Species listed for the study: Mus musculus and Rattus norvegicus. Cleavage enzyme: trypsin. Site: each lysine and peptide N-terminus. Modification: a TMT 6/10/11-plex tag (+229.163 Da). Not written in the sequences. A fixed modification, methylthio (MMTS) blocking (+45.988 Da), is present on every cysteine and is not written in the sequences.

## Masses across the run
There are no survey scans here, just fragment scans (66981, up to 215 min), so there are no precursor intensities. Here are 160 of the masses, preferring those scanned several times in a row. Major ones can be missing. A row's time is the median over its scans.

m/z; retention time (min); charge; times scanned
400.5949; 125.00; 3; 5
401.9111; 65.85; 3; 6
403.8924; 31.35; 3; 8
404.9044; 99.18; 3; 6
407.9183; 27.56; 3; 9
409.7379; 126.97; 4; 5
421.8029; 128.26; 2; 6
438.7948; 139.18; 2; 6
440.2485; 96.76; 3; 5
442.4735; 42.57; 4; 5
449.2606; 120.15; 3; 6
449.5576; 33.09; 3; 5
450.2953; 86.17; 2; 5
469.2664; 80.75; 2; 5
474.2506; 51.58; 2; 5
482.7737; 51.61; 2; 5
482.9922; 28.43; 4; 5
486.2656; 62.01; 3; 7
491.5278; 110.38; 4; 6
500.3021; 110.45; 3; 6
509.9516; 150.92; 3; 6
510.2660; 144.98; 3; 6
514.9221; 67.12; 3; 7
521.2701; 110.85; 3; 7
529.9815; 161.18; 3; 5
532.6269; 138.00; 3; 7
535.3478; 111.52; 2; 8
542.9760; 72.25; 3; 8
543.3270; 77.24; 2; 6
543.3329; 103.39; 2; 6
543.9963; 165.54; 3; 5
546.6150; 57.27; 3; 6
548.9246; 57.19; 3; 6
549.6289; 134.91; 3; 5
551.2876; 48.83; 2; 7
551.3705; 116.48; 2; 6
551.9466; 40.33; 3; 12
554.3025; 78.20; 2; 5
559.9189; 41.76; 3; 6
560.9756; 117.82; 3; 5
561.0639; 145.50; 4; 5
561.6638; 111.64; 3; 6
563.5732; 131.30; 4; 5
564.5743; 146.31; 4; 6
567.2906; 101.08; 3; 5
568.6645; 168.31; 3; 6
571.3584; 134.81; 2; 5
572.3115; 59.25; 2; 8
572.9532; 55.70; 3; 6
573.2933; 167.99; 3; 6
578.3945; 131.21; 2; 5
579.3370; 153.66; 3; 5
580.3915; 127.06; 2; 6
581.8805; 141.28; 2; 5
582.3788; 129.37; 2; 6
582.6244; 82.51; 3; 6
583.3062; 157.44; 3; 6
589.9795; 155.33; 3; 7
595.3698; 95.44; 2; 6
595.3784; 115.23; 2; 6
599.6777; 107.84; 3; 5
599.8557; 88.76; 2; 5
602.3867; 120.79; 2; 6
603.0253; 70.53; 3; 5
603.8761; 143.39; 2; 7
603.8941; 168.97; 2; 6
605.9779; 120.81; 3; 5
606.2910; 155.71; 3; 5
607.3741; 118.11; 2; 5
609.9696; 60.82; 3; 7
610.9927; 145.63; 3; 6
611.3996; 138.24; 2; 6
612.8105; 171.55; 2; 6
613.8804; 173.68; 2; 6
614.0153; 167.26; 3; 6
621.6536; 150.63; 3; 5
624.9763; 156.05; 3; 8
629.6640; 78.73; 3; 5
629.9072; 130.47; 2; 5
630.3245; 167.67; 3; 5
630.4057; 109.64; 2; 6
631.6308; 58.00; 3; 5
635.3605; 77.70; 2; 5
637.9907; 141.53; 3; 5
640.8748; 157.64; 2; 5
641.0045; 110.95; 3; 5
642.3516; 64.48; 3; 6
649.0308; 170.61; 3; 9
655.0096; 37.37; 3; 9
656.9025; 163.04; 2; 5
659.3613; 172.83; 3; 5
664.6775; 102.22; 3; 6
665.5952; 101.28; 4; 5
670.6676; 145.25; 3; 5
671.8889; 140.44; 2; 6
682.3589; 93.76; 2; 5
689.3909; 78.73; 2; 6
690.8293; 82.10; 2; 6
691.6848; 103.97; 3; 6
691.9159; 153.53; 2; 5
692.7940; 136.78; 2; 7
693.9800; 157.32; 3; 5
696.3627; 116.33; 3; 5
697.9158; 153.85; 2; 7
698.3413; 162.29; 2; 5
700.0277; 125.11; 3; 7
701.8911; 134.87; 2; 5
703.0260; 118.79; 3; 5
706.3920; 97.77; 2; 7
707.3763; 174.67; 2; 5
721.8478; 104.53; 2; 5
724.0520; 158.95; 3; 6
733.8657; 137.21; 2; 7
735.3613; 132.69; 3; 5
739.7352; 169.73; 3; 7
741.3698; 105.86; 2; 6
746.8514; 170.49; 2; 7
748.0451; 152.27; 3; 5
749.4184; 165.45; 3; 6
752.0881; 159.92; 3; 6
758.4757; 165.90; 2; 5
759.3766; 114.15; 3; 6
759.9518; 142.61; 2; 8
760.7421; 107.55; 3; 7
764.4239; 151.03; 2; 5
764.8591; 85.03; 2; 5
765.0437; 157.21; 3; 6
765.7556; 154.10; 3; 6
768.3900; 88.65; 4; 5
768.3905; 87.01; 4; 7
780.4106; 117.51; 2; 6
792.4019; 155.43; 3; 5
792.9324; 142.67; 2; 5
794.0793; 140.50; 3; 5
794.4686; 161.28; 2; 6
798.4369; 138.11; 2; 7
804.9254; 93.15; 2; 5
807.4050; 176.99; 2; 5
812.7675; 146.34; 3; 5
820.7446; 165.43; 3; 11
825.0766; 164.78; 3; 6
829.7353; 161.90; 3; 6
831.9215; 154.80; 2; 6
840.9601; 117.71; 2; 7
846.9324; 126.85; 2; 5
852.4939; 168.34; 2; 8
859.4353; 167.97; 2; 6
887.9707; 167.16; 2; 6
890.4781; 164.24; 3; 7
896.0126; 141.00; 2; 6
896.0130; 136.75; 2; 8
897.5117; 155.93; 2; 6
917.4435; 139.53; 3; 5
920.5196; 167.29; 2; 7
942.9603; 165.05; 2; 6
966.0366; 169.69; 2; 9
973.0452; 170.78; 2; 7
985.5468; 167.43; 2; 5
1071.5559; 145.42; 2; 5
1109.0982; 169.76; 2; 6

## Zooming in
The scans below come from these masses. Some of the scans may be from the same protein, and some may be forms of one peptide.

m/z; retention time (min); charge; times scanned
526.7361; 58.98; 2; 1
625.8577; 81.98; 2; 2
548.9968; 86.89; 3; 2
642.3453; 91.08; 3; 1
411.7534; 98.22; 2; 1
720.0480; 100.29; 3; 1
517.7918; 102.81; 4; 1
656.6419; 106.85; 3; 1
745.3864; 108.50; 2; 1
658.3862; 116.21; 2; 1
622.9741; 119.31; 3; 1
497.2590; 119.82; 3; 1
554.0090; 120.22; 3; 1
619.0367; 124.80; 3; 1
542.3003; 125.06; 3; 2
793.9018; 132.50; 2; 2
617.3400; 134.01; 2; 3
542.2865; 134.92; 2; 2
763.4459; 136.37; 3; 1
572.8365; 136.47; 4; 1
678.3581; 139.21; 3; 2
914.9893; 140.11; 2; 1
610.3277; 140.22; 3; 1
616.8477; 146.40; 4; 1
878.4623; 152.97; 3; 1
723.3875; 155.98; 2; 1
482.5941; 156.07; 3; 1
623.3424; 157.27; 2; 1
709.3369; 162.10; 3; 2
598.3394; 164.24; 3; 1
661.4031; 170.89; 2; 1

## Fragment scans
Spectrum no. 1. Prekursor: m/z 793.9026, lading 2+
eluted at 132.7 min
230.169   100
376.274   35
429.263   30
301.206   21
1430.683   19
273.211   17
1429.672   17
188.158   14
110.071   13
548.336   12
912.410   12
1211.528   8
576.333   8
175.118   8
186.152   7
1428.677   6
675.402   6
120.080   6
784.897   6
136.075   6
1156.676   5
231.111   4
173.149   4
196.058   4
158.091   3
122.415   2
Leading candidate: AQFVSCGQDK
Confidence: high, 99%
Fragment ions:
230.169  whole tag
376.274  y1
429.263  b2
301.206  b1
273.211  a1
548.336  a3
912.410  y6
1211.528  b9
576.333  b3
675.402  b4
120.080  F immonium
784.897  parent-H2O(2+)

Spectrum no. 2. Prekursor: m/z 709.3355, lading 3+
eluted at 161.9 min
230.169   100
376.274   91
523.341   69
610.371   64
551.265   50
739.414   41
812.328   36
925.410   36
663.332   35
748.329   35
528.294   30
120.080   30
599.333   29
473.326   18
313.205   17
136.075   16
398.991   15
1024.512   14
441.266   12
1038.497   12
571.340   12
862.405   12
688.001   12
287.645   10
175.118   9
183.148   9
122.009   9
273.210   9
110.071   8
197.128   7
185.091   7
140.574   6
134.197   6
Leading candidate: M[Oxidation]QSACLLSDM[Oxidation]ESFK
Confidence: high, 99%
Fragment ions:
230.169  whole tag
376.274  y1
523.341  y2
610.371  y3
739.414  y4
812.328  b5
925.410  b6
663.332  b4
748.329  b5-CH4SO
528.294  b3-CH4SO
120.080  F immonium
599.333  b4-CH4SO
1024.512  y7-CH4SO
441.266  b2-CH4SO
1038.497  b7
688.001  parent-CH4SO(3+)

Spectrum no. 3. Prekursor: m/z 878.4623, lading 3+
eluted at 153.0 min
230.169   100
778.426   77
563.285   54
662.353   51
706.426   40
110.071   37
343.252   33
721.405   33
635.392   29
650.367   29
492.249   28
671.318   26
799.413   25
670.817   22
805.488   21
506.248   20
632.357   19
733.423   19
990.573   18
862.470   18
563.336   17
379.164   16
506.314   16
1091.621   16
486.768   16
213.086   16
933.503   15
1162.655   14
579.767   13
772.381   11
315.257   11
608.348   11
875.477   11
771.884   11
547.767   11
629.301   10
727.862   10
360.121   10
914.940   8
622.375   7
Leading candidate: CLAVHPDM[Oxidation]VTIATGQVAGTTK
Confidence: high, 99%
Fragment ions:
230.169  whole tag
563.285  b3
662.353  b4
706.426  y5
110.071  H immonium
635.392  y4
492.249  b2
671.318  b10-H2O(2+)+i
799.413  b5
670.817  b10-H2O(2+)
805.488  y6
506.248  b7(2+)
990.573  y8
379.164  b1
1091.621  y9
213.086  internal PD
1162.655  y10
579.767  b8(2+)
772.381  b12(2+)+i
771.884  b12(2+)
629.301  b9(2+)
360.121  internal PDM[Oxidation]
914.940  b15(2+)

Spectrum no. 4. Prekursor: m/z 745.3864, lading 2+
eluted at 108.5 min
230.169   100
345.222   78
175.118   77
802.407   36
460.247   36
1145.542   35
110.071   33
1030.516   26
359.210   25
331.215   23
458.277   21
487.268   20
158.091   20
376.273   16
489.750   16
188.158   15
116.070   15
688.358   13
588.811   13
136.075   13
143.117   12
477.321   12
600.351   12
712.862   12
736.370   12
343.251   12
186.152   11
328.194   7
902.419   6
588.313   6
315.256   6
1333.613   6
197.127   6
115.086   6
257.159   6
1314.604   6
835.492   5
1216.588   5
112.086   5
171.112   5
Leading candidate: EQISDIDDAVR
Confidence: high, 99%
Fragment ions:
230.169  whole tag
345.222  y3
175.118  y1
802.407  b5
460.247  y4
1145.542  b8
1030.516  b7
359.210  b1
331.215  a1
487.268  b2
158.091  y1-NH3
688.358  y6
143.117  internal AV-CO
600.351  b3
736.370  parent-H2O(2+)
328.194  y3-NH3
257.159  y2-NH3
1216.588  b9
112.086  R-NH3 immonium
171.112  internal AV

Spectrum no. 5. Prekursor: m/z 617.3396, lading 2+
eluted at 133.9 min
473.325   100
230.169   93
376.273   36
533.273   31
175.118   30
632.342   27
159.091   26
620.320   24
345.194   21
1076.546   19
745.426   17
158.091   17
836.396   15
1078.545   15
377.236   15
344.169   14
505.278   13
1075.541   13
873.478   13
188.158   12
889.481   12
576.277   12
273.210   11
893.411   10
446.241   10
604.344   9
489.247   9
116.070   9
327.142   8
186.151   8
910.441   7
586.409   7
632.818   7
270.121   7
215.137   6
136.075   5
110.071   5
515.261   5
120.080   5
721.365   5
Leading candidate: DTSVLQWR
Confidence: high, 99%
Fragment ions:
230.169  whole tag
533.273  b3
175.118  y1
632.342  b4
159.091  W immonium
345.194  b1
745.426  b5
158.091  y1-NH3
344.169  y2-NH3
505.278  a3
873.478  b6
889.481  y7
446.241  b2
604.344  a4
489.247  y3
515.261  b3-H2O

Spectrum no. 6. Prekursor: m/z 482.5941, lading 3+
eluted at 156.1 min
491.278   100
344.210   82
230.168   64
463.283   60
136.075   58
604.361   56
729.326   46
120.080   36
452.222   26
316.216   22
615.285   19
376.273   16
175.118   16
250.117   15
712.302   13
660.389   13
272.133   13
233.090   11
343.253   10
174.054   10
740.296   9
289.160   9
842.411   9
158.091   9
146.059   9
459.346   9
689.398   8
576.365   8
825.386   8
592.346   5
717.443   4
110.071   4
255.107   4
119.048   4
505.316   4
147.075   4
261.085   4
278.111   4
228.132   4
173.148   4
Leading candidate: NFLINYYNR
Confidence: high, 99%
Fragment ions:
491.278  b2
344.210  b1
230.168  whole tag
463.283  a2
136.075  Y immonium
604.361  b3
729.326  y5
120.080  F immonium
452.222  y3
316.216  a1
615.285  y4
175.118  y1
250.117  internal NY-CO
712.302  y5-NH3
272.133  y2-NH3
289.160  y2
842.411  y6
158.091  y1-NH3
576.365  a3
825.386  y6-NH3
717.443  b4
278.111  internal NY
228.132  internal IN

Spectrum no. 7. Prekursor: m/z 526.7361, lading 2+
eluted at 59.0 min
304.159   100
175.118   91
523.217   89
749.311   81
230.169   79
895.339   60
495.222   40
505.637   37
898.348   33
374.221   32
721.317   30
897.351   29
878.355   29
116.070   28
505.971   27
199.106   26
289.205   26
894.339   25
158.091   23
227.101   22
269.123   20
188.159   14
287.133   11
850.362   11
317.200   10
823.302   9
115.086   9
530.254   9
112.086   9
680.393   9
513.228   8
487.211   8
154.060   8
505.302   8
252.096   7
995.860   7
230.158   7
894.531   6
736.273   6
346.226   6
Leading candidate: SGCPEER
Confidence: fairly high, 95%
Fragment ions:
304.159  y2
175.118  y1
523.217  b3
749.311  b5
230.169  whole tag
495.222  a3
374.221  b2
721.317  a5
878.355  b6
199.106  internal PE-CO
289.205  a1
158.091  y1-NH3
227.101  internal PE
287.133  y2-NH3
850.362  a6
317.200  b1
530.254  y4
112.086  R-NH3 immonium
513.228  y4-NH3
736.273  y6
346.226  a2

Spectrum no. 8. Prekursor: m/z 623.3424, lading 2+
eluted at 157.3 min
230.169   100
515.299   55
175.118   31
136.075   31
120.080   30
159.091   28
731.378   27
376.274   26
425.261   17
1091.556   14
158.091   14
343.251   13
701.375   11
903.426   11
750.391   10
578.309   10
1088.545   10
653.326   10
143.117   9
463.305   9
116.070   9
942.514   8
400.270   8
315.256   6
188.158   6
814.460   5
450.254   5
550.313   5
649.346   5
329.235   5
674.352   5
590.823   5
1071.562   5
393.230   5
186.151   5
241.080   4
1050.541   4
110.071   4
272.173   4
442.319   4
Leading candidate: IGDWLQER
Confidence: high, 99%
Fragment ions:
230.169  whole tag
515.299  b3
175.118  y1
159.091  W immonium
731.378  y5
158.091  y1-NH3
343.251  b1
701.375  b4
903.426  y7
942.514  b6
400.270  b2
315.256  a1
814.460  b5
1071.562  b7

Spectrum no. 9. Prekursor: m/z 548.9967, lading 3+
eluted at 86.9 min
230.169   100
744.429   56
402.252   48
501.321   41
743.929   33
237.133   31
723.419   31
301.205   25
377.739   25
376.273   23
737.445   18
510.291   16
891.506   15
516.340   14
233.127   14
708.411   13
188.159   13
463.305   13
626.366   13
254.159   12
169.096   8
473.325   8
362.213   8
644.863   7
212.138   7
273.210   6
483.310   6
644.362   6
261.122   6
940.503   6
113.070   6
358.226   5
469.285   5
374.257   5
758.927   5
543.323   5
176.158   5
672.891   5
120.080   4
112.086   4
Leading candidate: ATVPRPAPYSK
Confidence: high, 99%
Fragment ions:
230.169  whole tag
402.252  b2
501.321  b3
723.419  y4
301.205  b1
377.739  b5(2+)
376.273  y1
737.445  b5-NH3
891.506  y6
233.127  internal PY-CO
463.305  y2
626.366  y3
254.159  internal PR
169.096  internal PA
473.325  a3
362.213  y4(2+)
273.210  a1
483.310  b3-H2O
261.122  internal PY
374.257  a2
543.323  parent-NH3(3+)
672.891  y10(2+)
112.086  R-NH3 immonium

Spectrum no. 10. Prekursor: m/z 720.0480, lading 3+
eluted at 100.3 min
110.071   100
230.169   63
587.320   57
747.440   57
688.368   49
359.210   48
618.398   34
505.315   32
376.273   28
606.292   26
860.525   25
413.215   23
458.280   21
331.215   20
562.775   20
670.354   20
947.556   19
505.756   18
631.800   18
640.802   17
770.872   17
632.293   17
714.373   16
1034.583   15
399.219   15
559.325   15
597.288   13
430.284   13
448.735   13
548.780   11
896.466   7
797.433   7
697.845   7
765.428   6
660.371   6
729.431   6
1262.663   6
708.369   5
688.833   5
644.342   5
Leading candidate: EVETHANNSSIELEK
Confidence: high, 99%
Fragment ions:
110.071  H immonium
230.169  whole tag
587.320  b3
747.440  y4
688.368  b4
359.210  b1
618.398  y3
505.315  y2
376.273  y1
606.292  b9(2+)
860.525  y5
413.215  b5(2+)
458.280  b2
331.215  a1
562.775  b8(2+)
670.354  b4-H2O
947.556  y6
505.756  b7(2+)
640.802  b10-H2O(2+)
770.872  b12(2+)
714.373  parent-NH3(3+)
1034.583  y7
559.325  a3
597.288  b9-H2O(2+)
430.284  a2
448.735  b6(2+)
896.466  b6
660.371  a4
729.431  y4-H2O
1262.663  y9

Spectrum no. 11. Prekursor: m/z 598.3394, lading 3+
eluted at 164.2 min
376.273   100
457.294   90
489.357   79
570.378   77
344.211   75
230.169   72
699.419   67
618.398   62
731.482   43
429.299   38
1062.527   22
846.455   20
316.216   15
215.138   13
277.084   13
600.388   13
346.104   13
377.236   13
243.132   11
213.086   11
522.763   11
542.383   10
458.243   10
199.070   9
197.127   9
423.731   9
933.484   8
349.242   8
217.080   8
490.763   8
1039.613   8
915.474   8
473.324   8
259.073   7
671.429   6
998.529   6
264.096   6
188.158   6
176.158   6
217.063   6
Leading candidate: NLIEM[Oxidation]SELEIK
Confidence: high, 99%
Fragment ions:
376.273  y1
457.294  b2
489.357  y2
570.378  b3
344.211  b1
230.169  whole tag
699.419  b4
618.398  y3
731.482  y4
429.299  a2
1062.527  b7
846.455  b5
316.216  a1
215.138  internal IE-CO
277.084  internal EM[Oxidation]
600.388  y3-H2O
243.132  internal IE
542.383  a3
199.070  internal SE-H2O
933.484  b6
217.080  internal SE
915.474  b6-H2O
259.073  internal EM[Oxidation]-H2O
671.429  a4
998.529  b7-CH4SO

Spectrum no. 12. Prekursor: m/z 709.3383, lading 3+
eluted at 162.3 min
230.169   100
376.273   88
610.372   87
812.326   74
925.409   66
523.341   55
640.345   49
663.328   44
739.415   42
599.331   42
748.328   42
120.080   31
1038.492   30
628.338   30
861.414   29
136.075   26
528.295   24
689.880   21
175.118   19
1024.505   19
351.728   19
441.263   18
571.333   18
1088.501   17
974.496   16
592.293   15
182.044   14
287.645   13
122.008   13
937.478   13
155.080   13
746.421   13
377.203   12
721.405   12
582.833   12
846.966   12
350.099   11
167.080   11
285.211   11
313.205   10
Same precursor as scan 2 and at about the same time. Shared peaks include that scan's b4, b5, b6, b7, y1, y2, y3 and y4.
Leading candidate: M[Oxidation]QSACLLSDM[Oxidation]ESFK
Confidence: high, 99%
Fragment ions:
230.169  whole tag
376.273  y1
610.372  y3
812.326  b5
925.409  b6
523.341  y2
663.328  b4
739.415  y4
599.331  b4-CH4SO
748.328  b5-CH4SO
120.080  F immonium
1038.492  b7
861.414  b6-CH4SO
528.295  b3-CH4SO
1024.505  y7-CH4SO
441.263  b2-CH4SO
1088.501  y7
974.496  b7-CH4SO
592.293  b3
937.478  y6-CH4SO
377.203  b1
721.405  y4-H2O
350.099  internal SDM[Oxidation]

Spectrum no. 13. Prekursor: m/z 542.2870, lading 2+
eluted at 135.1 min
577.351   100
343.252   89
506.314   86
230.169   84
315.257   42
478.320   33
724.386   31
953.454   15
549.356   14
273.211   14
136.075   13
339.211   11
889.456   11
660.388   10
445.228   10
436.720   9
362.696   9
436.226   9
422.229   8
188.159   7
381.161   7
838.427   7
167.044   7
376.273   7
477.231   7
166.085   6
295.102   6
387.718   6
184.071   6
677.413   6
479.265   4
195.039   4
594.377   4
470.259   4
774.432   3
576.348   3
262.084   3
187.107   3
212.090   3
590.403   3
Leading candidate: LYAM[Oxidation]NNI
Confidence: high, 98%
Fragment ions:
577.351  b3
343.252  b1
506.314  b2
230.169  whole tag
315.257  a1
478.320  a2
724.386  b4
549.356  a3
136.075  Y immonium
660.388  b4-CH4SO
838.427  b5
774.432  b5-CH4SO
262.084  internal M[Oxidation]N

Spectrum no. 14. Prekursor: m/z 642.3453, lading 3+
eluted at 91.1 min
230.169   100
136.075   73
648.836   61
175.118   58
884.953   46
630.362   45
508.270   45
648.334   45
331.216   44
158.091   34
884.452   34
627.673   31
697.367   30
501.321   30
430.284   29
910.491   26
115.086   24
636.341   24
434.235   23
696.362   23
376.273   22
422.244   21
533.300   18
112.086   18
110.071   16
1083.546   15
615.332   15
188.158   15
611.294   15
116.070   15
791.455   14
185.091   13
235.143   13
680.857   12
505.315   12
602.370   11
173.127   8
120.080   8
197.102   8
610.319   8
Leading candidate: TVAEGRGDTLYVGTTR
Confidence: high, 99%
Fragment ions:
230.169  whole tag
136.075  Y immonium
648.836  y12(2+)+i
175.118  y1
630.362  b4
508.270  b8(2+)
648.334  y12(2+)
331.216  b1
158.091  y1-NH3
501.321  b3
430.284  b2
910.491  y8
636.341  parent-H2O(3+)
434.235  y4
696.362  y6
422.244  b6(2+)
533.300  y5
112.086  R-NH3 immonium
615.332  b10(2+)
602.370  a4

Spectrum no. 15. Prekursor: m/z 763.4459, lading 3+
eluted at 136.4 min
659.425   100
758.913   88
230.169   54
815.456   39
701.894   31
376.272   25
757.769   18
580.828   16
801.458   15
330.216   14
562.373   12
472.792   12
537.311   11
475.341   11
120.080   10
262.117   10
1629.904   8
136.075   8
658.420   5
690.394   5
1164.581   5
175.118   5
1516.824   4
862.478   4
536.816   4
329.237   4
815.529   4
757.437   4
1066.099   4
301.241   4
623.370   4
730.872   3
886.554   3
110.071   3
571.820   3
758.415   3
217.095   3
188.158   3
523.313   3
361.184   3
Leading candidate: VKEEESLENIPSVK
Confidence: high, 99%
Fragment ions:
659.425  y4
758.913  b9(2+)
230.169  whole tag
815.456  b10(2+)
701.894  b8(2+)
376.272  y1
757.769  parent-NH3(3+)
580.828  b6(2+)
330.216  y4(2+)
562.373  y3
472.792  b4(2+)
537.311  b5(2+)
475.341  y2
1629.904  b10
1516.824  b9
329.237  b1
815.529  b3
757.437  parent-H2O(3+)
301.241  a1
886.554  y6
571.820  b6-H2O(2+)

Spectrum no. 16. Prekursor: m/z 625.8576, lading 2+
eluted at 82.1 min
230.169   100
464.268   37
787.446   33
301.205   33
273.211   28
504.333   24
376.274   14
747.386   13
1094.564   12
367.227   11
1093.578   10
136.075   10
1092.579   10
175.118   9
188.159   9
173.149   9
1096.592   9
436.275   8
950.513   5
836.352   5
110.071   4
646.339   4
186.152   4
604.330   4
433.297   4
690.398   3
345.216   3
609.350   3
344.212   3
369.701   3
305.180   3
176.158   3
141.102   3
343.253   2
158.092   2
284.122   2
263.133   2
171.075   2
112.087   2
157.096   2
Leading candidate: AYPADAGK
Confidence: high, 99%
Fragment ions:
230.169  whole tag
464.268  b2
787.446  y6
301.205  b1
273.211  a1
504.333  y3
376.274  y1
747.386  b5
136.075  Y immonium
436.275  a2
950.513  y7
433.297  y2
690.398  y5
284.122  internal PAD

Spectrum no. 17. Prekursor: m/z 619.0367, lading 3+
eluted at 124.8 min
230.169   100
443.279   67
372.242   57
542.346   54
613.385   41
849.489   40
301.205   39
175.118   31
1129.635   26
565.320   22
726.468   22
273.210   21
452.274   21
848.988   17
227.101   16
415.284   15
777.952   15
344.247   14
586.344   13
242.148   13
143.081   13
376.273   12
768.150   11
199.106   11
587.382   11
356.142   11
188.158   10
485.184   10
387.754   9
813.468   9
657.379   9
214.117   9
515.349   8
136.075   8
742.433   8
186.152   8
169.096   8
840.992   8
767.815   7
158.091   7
Leading candidate: AAAVALPEEELKR
Confidence: high, 99%
Fragment ions:
230.169  whole tag
443.279  b3
372.242  b2
542.346  b4
613.385  b5
301.205  b1
175.118  y1
1129.635  y7
565.320  y7(2+)
726.468  b6
273.210  a1
452.274  y5(2+)
227.101  internal PE
415.284  a3
777.952  y12(2+)
344.247  a2
242.148  internal AAV
143.081  internal AA
199.106  internal PE-CO
356.142  internal PEE
485.184  internal PEEE
387.754  y4(2+)
657.379  y9(2+)
515.349  y2-NH3
742.433  y11(2+)
840.992  b12(2+)
158.091  y1-NH3

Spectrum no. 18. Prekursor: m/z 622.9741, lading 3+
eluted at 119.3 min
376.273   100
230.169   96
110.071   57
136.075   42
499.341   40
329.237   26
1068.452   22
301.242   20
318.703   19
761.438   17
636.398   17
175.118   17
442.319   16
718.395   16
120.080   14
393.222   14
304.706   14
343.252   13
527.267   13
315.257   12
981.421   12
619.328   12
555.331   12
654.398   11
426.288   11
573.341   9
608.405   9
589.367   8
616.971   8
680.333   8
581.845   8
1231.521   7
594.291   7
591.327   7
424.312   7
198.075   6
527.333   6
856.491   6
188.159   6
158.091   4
Leading candidate: VIGHYSGEDATDAFR
Confidence: high, 99%
Fragment ions:
230.169  whole tag
110.071  H immonium
136.075  Y immonium
499.341  b3
329.237  b1
1068.452  y10
301.242  a1
318.703  b4(2+)
636.398  b4
175.118  y1
442.319  b2
120.080  F immonium
393.222  y3
981.421  y9
608.405  a4
616.971  parent-H2O(3+)
680.333  y6
1231.521  y11
594.291  b9(2+)
424.312  b2-H2O
158.091  y1-NH3

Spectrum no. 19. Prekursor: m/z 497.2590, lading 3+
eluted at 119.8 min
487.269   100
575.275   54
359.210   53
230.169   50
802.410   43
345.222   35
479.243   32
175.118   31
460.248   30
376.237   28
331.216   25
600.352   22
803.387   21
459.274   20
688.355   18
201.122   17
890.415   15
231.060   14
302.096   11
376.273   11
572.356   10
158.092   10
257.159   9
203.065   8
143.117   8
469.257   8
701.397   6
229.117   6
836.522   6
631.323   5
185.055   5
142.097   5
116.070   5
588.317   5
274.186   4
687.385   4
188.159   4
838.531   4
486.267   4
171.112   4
The same neutral mass as scan 4, at another charge, but 11 min later. Shared peaks include scan 4's b1, b2, b3, b5, y1, y3, y4 and y6.
Leading candidate: EQISDIDDAVR
Confidence: high, 99%
Fragment ions:
487.269  b2
575.275  y5
359.210  b1
230.169  whole tag
802.410  b5
345.222  y3
175.118  y1
460.248  y4
331.216  a1
600.352  b3
803.387  y7
459.274  a2
688.355  y6
201.122  internal IS
890.415  y8
231.060  internal DD
302.096  internal DDA
572.356  a3
158.092  y1-NH3
257.159  y2-NH3
203.065  internal SD
143.117  internal AV-CO
469.257  b2-H2O
229.117  internal DI
185.055  internal SD-H2O
274.186  y2
687.385  b4
171.112  internal AV

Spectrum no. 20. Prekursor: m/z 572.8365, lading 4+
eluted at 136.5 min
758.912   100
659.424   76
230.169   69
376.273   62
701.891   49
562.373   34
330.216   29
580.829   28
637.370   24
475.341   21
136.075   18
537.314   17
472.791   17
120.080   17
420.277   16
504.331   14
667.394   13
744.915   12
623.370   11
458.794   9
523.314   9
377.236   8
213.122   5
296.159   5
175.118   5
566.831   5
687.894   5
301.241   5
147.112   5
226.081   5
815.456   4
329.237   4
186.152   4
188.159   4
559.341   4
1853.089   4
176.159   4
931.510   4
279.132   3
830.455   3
The same neutral mass as scan 15, at another charge and at about the same time. Recurring here: that scan's b8(2+), b9(2+), b10(2+), y1, y2, y3, y4 and y4(2+).
Leading candidate: VKEEESLENIPSVK
Confidence: high, 99%
Fragment ions:
758.912  b9(2+)
659.424  y4
230.169  whole tag
376.273  y1
701.891  b8(2+)
562.373  y3
330.216  y4(2+)
580.829  b6(2+)
637.370  b7(2+)
475.341  y2
537.314  b5(2+)
472.791  b4(2+)
301.241  a1
815.456  b10(2+)
329.237  b1

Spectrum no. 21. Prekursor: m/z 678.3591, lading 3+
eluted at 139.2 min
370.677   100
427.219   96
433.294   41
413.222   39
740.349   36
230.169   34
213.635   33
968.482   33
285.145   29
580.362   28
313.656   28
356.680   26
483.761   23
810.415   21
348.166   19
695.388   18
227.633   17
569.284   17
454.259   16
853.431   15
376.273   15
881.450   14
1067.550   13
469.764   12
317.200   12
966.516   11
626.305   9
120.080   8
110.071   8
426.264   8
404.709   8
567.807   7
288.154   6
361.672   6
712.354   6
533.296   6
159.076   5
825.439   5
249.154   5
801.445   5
Leading candidate: SHDGNLLVSADDFGK
Confidence: high, 99%
Fragment ions:
370.677  b5(2+)
427.219  b6(2+)
433.294  y2
740.349  b5
230.169  whole tag
968.482  y7
285.145  b3(2+)
580.362  y3
313.656  b4(2+)
483.761  b7(2+)
810.415  y5
695.388  y4
227.633  b2(2+)
569.284  b3
454.259  b2
853.431  b6
376.273  y1
881.450  y6
1067.550  y8
317.200  b1
966.516  b7
626.305  b4
120.080  F immonium
110.071  H immonium
426.264  a2
567.807  b9-H2O(2+)
361.672  b5-H2O(2+)
712.354  a5
533.296  b8(2+)
159.076  internal SA
825.439  a6

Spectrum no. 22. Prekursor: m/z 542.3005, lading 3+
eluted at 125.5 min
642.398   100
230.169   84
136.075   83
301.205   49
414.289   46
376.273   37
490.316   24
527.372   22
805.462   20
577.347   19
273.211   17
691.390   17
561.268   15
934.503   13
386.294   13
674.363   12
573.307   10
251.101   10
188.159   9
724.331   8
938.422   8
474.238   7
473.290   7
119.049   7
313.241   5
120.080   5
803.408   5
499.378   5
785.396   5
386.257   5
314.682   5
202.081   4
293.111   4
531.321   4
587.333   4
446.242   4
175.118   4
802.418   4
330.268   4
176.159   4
Leading candidate: ALIDYENSNK
Confidence: high, 99%
Fragment ions:
642.398  b4
230.169  whole tag
136.075  Y immonium
301.205  b1
414.289  b2
376.273  y1
490.316  y2
527.372  b3
805.462  b5
577.347  y3
273.211  a1
691.390  y4
934.503  b6
386.294  a2
674.363  y4-NH3
473.290  y2-NH3
803.408  y5-NH3
499.378  a3
202.081  internal NS
293.111  internal YE
802.418  y5-H2O

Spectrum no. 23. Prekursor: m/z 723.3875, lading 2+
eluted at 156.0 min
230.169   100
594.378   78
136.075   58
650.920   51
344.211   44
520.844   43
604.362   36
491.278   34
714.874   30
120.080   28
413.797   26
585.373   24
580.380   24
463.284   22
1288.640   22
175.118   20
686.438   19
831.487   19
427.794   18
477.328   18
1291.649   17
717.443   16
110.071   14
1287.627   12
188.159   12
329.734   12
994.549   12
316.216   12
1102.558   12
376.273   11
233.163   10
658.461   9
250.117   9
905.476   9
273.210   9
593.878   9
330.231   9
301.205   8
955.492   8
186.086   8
The same neutral mass as scan 6, in a different charge state and at about the same time. The peaks in common include that scan's b1, b2, b3, b4 and y1.
Leading candidate: NFLINYYNR
Confidence: high, 99%
Fragment ions:
230.169  whole tag
136.075  Y immonium
344.211  b1
604.362  b3
491.278  b2
714.874  parent-NH3(2+)
120.080  F immonium
463.284  a2
175.118  y1
831.487  b5
717.443  b4
994.549  b6
316.216  a1
1102.558  y8
955.492  y7

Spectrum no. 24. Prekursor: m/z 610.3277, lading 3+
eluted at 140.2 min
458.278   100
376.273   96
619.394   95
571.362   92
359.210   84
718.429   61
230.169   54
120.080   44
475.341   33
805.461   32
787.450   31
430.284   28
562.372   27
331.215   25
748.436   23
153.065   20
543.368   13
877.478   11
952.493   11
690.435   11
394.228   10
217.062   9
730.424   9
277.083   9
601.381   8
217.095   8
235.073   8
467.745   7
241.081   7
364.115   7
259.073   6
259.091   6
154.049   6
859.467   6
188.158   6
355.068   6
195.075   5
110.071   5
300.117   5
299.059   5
Leading candidate: EVIFSM[Oxidation]EEGSVK
Confidence: high, 99%
Fragment ions:
458.278  b2
376.273  y1
619.394  y4
571.362  b3
359.210  b1
718.429  b4
230.169  whole tag
120.080  F immonium
475.341  y2
805.461  b5
787.450  b5-H2O
430.284  a2
562.372  y3
331.215  a1
748.436  y5
543.368  a3
877.478  y6
952.493  b6
690.435  a4
217.062  internal SM[Oxidation]-H2O
730.424  y5-H2O
277.083  internal M[Oxidation]E
601.381  y4-H2O
235.073  internal SM[Oxidation]
241.081  internal EE-H2O
364.115  internal SM[Oxidation]E
259.073  internal M[Oxidation]E-H2O
259.091  internal EE
859.467  y6-H2O

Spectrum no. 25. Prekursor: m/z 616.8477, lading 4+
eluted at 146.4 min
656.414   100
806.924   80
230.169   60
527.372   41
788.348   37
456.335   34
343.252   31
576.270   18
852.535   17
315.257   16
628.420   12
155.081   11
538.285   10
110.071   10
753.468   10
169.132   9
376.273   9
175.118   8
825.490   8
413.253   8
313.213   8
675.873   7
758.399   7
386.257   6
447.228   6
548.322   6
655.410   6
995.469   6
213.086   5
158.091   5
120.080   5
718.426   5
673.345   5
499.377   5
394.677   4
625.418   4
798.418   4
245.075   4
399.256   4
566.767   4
Leading candidate: LLAEPVPGIKAEPDESNAR
Confidence: high, 99%
Fragment ions:
656.414  b4
806.924  y13(2+)
230.169  whole tag
527.372  b3
788.348  y7
456.335  b2
343.252  b1
576.270  y5
852.535  b6
315.257  a1
628.420  a4
155.081  internal PG
538.285  y13(3+)
753.468  b5
175.118  y1
758.399  y12(2+)
447.228  y4
213.086  internal PD
158.091  y1-NH3
673.345  y10(2+)
499.377  a3
394.677  y7(2+)
625.418  internal PGIK
245.075  internal DE

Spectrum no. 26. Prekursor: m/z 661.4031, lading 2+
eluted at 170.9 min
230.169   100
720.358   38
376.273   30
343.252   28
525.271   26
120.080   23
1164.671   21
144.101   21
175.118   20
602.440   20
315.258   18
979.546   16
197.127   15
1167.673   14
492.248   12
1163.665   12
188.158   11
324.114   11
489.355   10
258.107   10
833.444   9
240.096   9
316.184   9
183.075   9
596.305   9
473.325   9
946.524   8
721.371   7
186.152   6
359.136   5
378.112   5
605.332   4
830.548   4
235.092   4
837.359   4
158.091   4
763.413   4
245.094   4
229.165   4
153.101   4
Leading candidate: ICLDILK
Confidence: high, 98%
Fragment ions:
230.169  whole tag
720.358  b4
376.273  y1
343.252  b1
602.440  y3
315.258  a1
979.546  y6
492.248  b2
489.355  y2
833.444  b5
946.524  b6
378.112  internal CLD
605.332  b3
830.548  y5

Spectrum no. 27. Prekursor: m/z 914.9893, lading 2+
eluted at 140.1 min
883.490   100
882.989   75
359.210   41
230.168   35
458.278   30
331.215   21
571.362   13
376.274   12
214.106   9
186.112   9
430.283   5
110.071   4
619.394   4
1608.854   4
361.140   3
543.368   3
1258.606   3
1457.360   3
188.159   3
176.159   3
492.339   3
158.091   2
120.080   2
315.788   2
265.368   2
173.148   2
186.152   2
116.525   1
Same neutral mass as scan 24, at another charge and at about the same time. Shared peaks include scan 24's b1, b2, b3, y1 and y4.
Leading candidate: EVIFSM[Oxidation]EEGSVK
Confidence: fairly high, 90%
Fragment ions:
883.490  parent-CH4SO(2+)+i
882.989  parent-CH4SO(2+)
359.210  b1
230.168  whole tag
458.278  b2
331.215  a1
571.362  b3
376.274  y1
430.283  a2
619.394  y4
543.368  a3
1258.606  y9
120.080  F immonium

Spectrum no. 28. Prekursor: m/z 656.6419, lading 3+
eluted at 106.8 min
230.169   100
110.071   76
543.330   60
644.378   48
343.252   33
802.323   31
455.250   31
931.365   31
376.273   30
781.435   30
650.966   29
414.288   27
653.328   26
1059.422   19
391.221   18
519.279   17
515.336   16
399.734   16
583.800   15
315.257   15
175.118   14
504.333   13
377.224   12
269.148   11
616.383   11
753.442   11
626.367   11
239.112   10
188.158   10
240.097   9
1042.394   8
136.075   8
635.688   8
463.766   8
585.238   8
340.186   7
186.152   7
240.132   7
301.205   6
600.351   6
Leading candidate: LAETHQQECCQK
Confidence: high, 99%
Fragment ions:
230.169  whole tag
110.071  H immonium
543.330  b3
644.378  b4
343.252  b1
802.323  y4
455.250  b6(2+)
931.365  y5
376.273  y1
781.435  b5
650.966  parent-NH3(3+)
414.288  b2
653.328  y3
1059.422  y6
391.221  b5(2+)
519.279  b7(2+)
515.336  a3
583.800  b8(2+)
315.257  a1
504.333  y2
616.383  a4
753.442  a5
626.367  b4-H2O
239.112  internal TH
1042.394  y6-NH3
585.238  y7-H2O(2+)

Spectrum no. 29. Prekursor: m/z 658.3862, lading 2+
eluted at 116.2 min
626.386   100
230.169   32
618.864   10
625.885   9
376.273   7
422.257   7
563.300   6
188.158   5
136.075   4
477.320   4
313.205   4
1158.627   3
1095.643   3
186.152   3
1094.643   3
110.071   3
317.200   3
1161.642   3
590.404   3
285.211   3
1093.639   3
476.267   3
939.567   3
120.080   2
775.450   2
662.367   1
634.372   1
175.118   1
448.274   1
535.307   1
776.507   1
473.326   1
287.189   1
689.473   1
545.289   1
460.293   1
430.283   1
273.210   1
Leading candidate: M[Oxidation]YSVLTK
Confidence: fairly high, 90%
Fragment ions:
626.386  parent-CH4SO(2+)
230.169  whole tag
376.273  y1
563.300  b3-CH4SO
136.075  Y immonium
477.320  y2
590.404  y3
476.267  b2-CH4SO
939.567  y6
775.450  b5-CH4SO
662.367  b4-CH4SO
776.507  y5
689.473  y4
460.293  y2-NH3

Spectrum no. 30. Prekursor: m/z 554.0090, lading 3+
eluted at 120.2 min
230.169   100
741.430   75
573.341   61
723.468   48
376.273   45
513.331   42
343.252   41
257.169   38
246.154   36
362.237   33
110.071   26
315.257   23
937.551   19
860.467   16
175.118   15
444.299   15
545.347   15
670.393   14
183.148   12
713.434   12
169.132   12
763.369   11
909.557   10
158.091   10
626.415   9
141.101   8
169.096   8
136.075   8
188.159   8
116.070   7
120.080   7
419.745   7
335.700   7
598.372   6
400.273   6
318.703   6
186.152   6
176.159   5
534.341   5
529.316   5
Leading candidate: LTEPAPVPIHK
Confidence: high, 99%
Fragment ions:
230.169  whole tag
741.430  b5
573.341  b3
723.468  y4
376.273  y1
513.331  y2
343.252  b1
257.169  y2(2+)
362.237  y4(2+)
110.071  H immonium
315.257  a1
937.551  b7
444.299  b2
545.347  a3
670.393  b4
713.434  a5
909.557  a7
626.415  y3
141.101  internal PA-CO
169.096  internal PA

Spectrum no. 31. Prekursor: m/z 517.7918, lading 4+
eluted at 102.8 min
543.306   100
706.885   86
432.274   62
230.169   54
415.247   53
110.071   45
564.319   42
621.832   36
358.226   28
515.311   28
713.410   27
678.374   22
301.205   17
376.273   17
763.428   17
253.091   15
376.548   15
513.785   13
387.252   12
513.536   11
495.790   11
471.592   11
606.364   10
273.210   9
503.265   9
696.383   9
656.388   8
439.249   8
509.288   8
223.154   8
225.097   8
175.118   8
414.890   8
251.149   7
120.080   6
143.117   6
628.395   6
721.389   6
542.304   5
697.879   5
Leading candidate: AGGQLGLDHLRDTEK
Confidence: high, 99%
Fragment ions:
543.306  b4
706.885  y10(2+)
230.169  whole tag
415.247  b3
110.071  H immonium
564.319  y7(2+)
621.832  y8(2+)
358.226  b2
515.311  a4
713.410  b6
678.374  y9(2+)
301.205  b1
376.273  y1
763.428  y11(2+)
253.091  internal DH
376.548  y7(3+)
513.785  parent-NH3(4+)+i
387.252  a3
513.536  parent-NH3(4+)
495.790  y6(2+)
471.592  y10(3+)
606.364  y3
273.210  a1
696.383  b6-NH3
656.388  b5
439.249  y5(2+)
509.288  y11(3+)
223.154  internal HL-CO
225.097  internal DH-CO
414.890  y8(3+)
251.149  internal HL
628.395  a5
721.389  y4
697.879  y10-H2O(2+)

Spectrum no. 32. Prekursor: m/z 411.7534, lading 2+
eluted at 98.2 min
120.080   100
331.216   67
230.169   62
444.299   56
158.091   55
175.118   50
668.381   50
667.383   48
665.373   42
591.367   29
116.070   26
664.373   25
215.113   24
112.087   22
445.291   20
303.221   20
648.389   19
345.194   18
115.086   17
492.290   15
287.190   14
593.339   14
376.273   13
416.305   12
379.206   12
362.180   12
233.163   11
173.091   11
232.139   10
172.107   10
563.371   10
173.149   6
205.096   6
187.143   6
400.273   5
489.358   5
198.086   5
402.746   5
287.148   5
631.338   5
Leading candidate: no peptide assigned

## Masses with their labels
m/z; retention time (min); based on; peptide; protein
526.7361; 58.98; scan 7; SGCPEER; Rab3gap1
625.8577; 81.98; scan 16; AYPADAGK; Rab3gap1
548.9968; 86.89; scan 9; ATVPRPAPYSK; Rab3gap1
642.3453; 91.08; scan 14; TVAEGRGDTLYVGTTR; Eml2
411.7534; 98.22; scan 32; unknown; -
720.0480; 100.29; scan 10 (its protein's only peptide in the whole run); EVETHANNSSIELEK; Taok3 (rests on one peptide)
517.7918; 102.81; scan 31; AGGQLGLDHLRDTEK; Rab3gap1
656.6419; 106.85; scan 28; LAETHQQECCQK; Snx5
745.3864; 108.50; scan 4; EQISDIDDAVR; Sub1
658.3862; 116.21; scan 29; M[Oxidation]YSVLTK; Rab3gap1
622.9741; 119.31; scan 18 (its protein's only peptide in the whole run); VIGHYSGEDATDAFR; Fads2 (rests on one peptide)
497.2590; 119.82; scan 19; EQISDIDDAVR; Sub1
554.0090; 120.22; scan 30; LTEPAPVPIHK; Rab3gap1
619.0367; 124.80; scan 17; AAAVALPEEELKR; Rab3gap1
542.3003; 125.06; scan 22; ALIDYENSNK; Snx5
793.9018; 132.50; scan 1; AQFVSCGQDK; Eml2
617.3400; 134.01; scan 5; DTSVLQWR; Eml2
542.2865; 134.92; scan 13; LYAM[Oxidation]NNI; Ube2n
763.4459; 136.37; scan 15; VKEEESLENIPSVK; Rab3gap1
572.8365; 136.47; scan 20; VKEEESLENIPSVK; Rab3gap1
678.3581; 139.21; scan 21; SHDGNLLVSADDFGK; Eml2
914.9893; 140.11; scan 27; EVIFSM[Oxidation]EEGSVK; Eml2
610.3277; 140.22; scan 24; EVIFSM[Oxidation]EEGSVK; Eml2
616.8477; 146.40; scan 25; LLAEPVPGIKAEPDESNAR; Ube2n
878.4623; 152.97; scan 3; CLAVHPDM[Oxidation]VTIATGQVAGTTK; Eml2
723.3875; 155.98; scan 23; NFLINYYNR; Snx5
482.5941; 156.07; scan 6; NFLINYYNR; Snx5
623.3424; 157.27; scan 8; IGDWLQER; Clk3
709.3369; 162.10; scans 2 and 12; M[Oxidation]QSACLLSDM[Oxidation]ESFK; Rab3gap1
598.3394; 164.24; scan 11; NLIEM[Oxidation]SELEIK; Snx5
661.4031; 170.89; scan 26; ICLDILK; Ube2n (or a close relative)

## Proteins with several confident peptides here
- Scans 1, 3, 5, 14, 21, 24 and 27: 6 peptides of Echinoderm microtubule-associated protein-like 2 (Eml2, Q6P6T4, Rattus norvegicus). These scans cover residues 11-22, 110-130, 342-357, 390-399, 582-596 and 640-647 of its 649 residues.
- Scans 2, 7, 9, 12, 15, 16, 17, 20, 29, 30 and 31: 9 peptides of Rab3 GTPase-activating protein catalytic subunit (Fragments) (Rab3gap1, P69735, Rattus norvegicus). These scans cover residues 161-171, 338-360, 468-481, 586-599, 698-717, 737-747 and 753-759 of its 775 residues.
- Scans 6, 11, 22, 23 and 28: 4 peptides of Sorting nexin-5 (Snx5, B1H267, Rattus norvegicus). These scans cover residues 214-222, 315-324, 338-349 and 375-385 of its 404 residues.
- Scans 13, 25 and 26: 3 peptides of Ubiquitin-conjugating enzyme E2 N (Ube2n, Q9EQX9, Rattus norvegicus). These scans cover residues 15-33, 86-92 and 146-152 of its 152 residues. 1 of the peptides could also come from a close relative.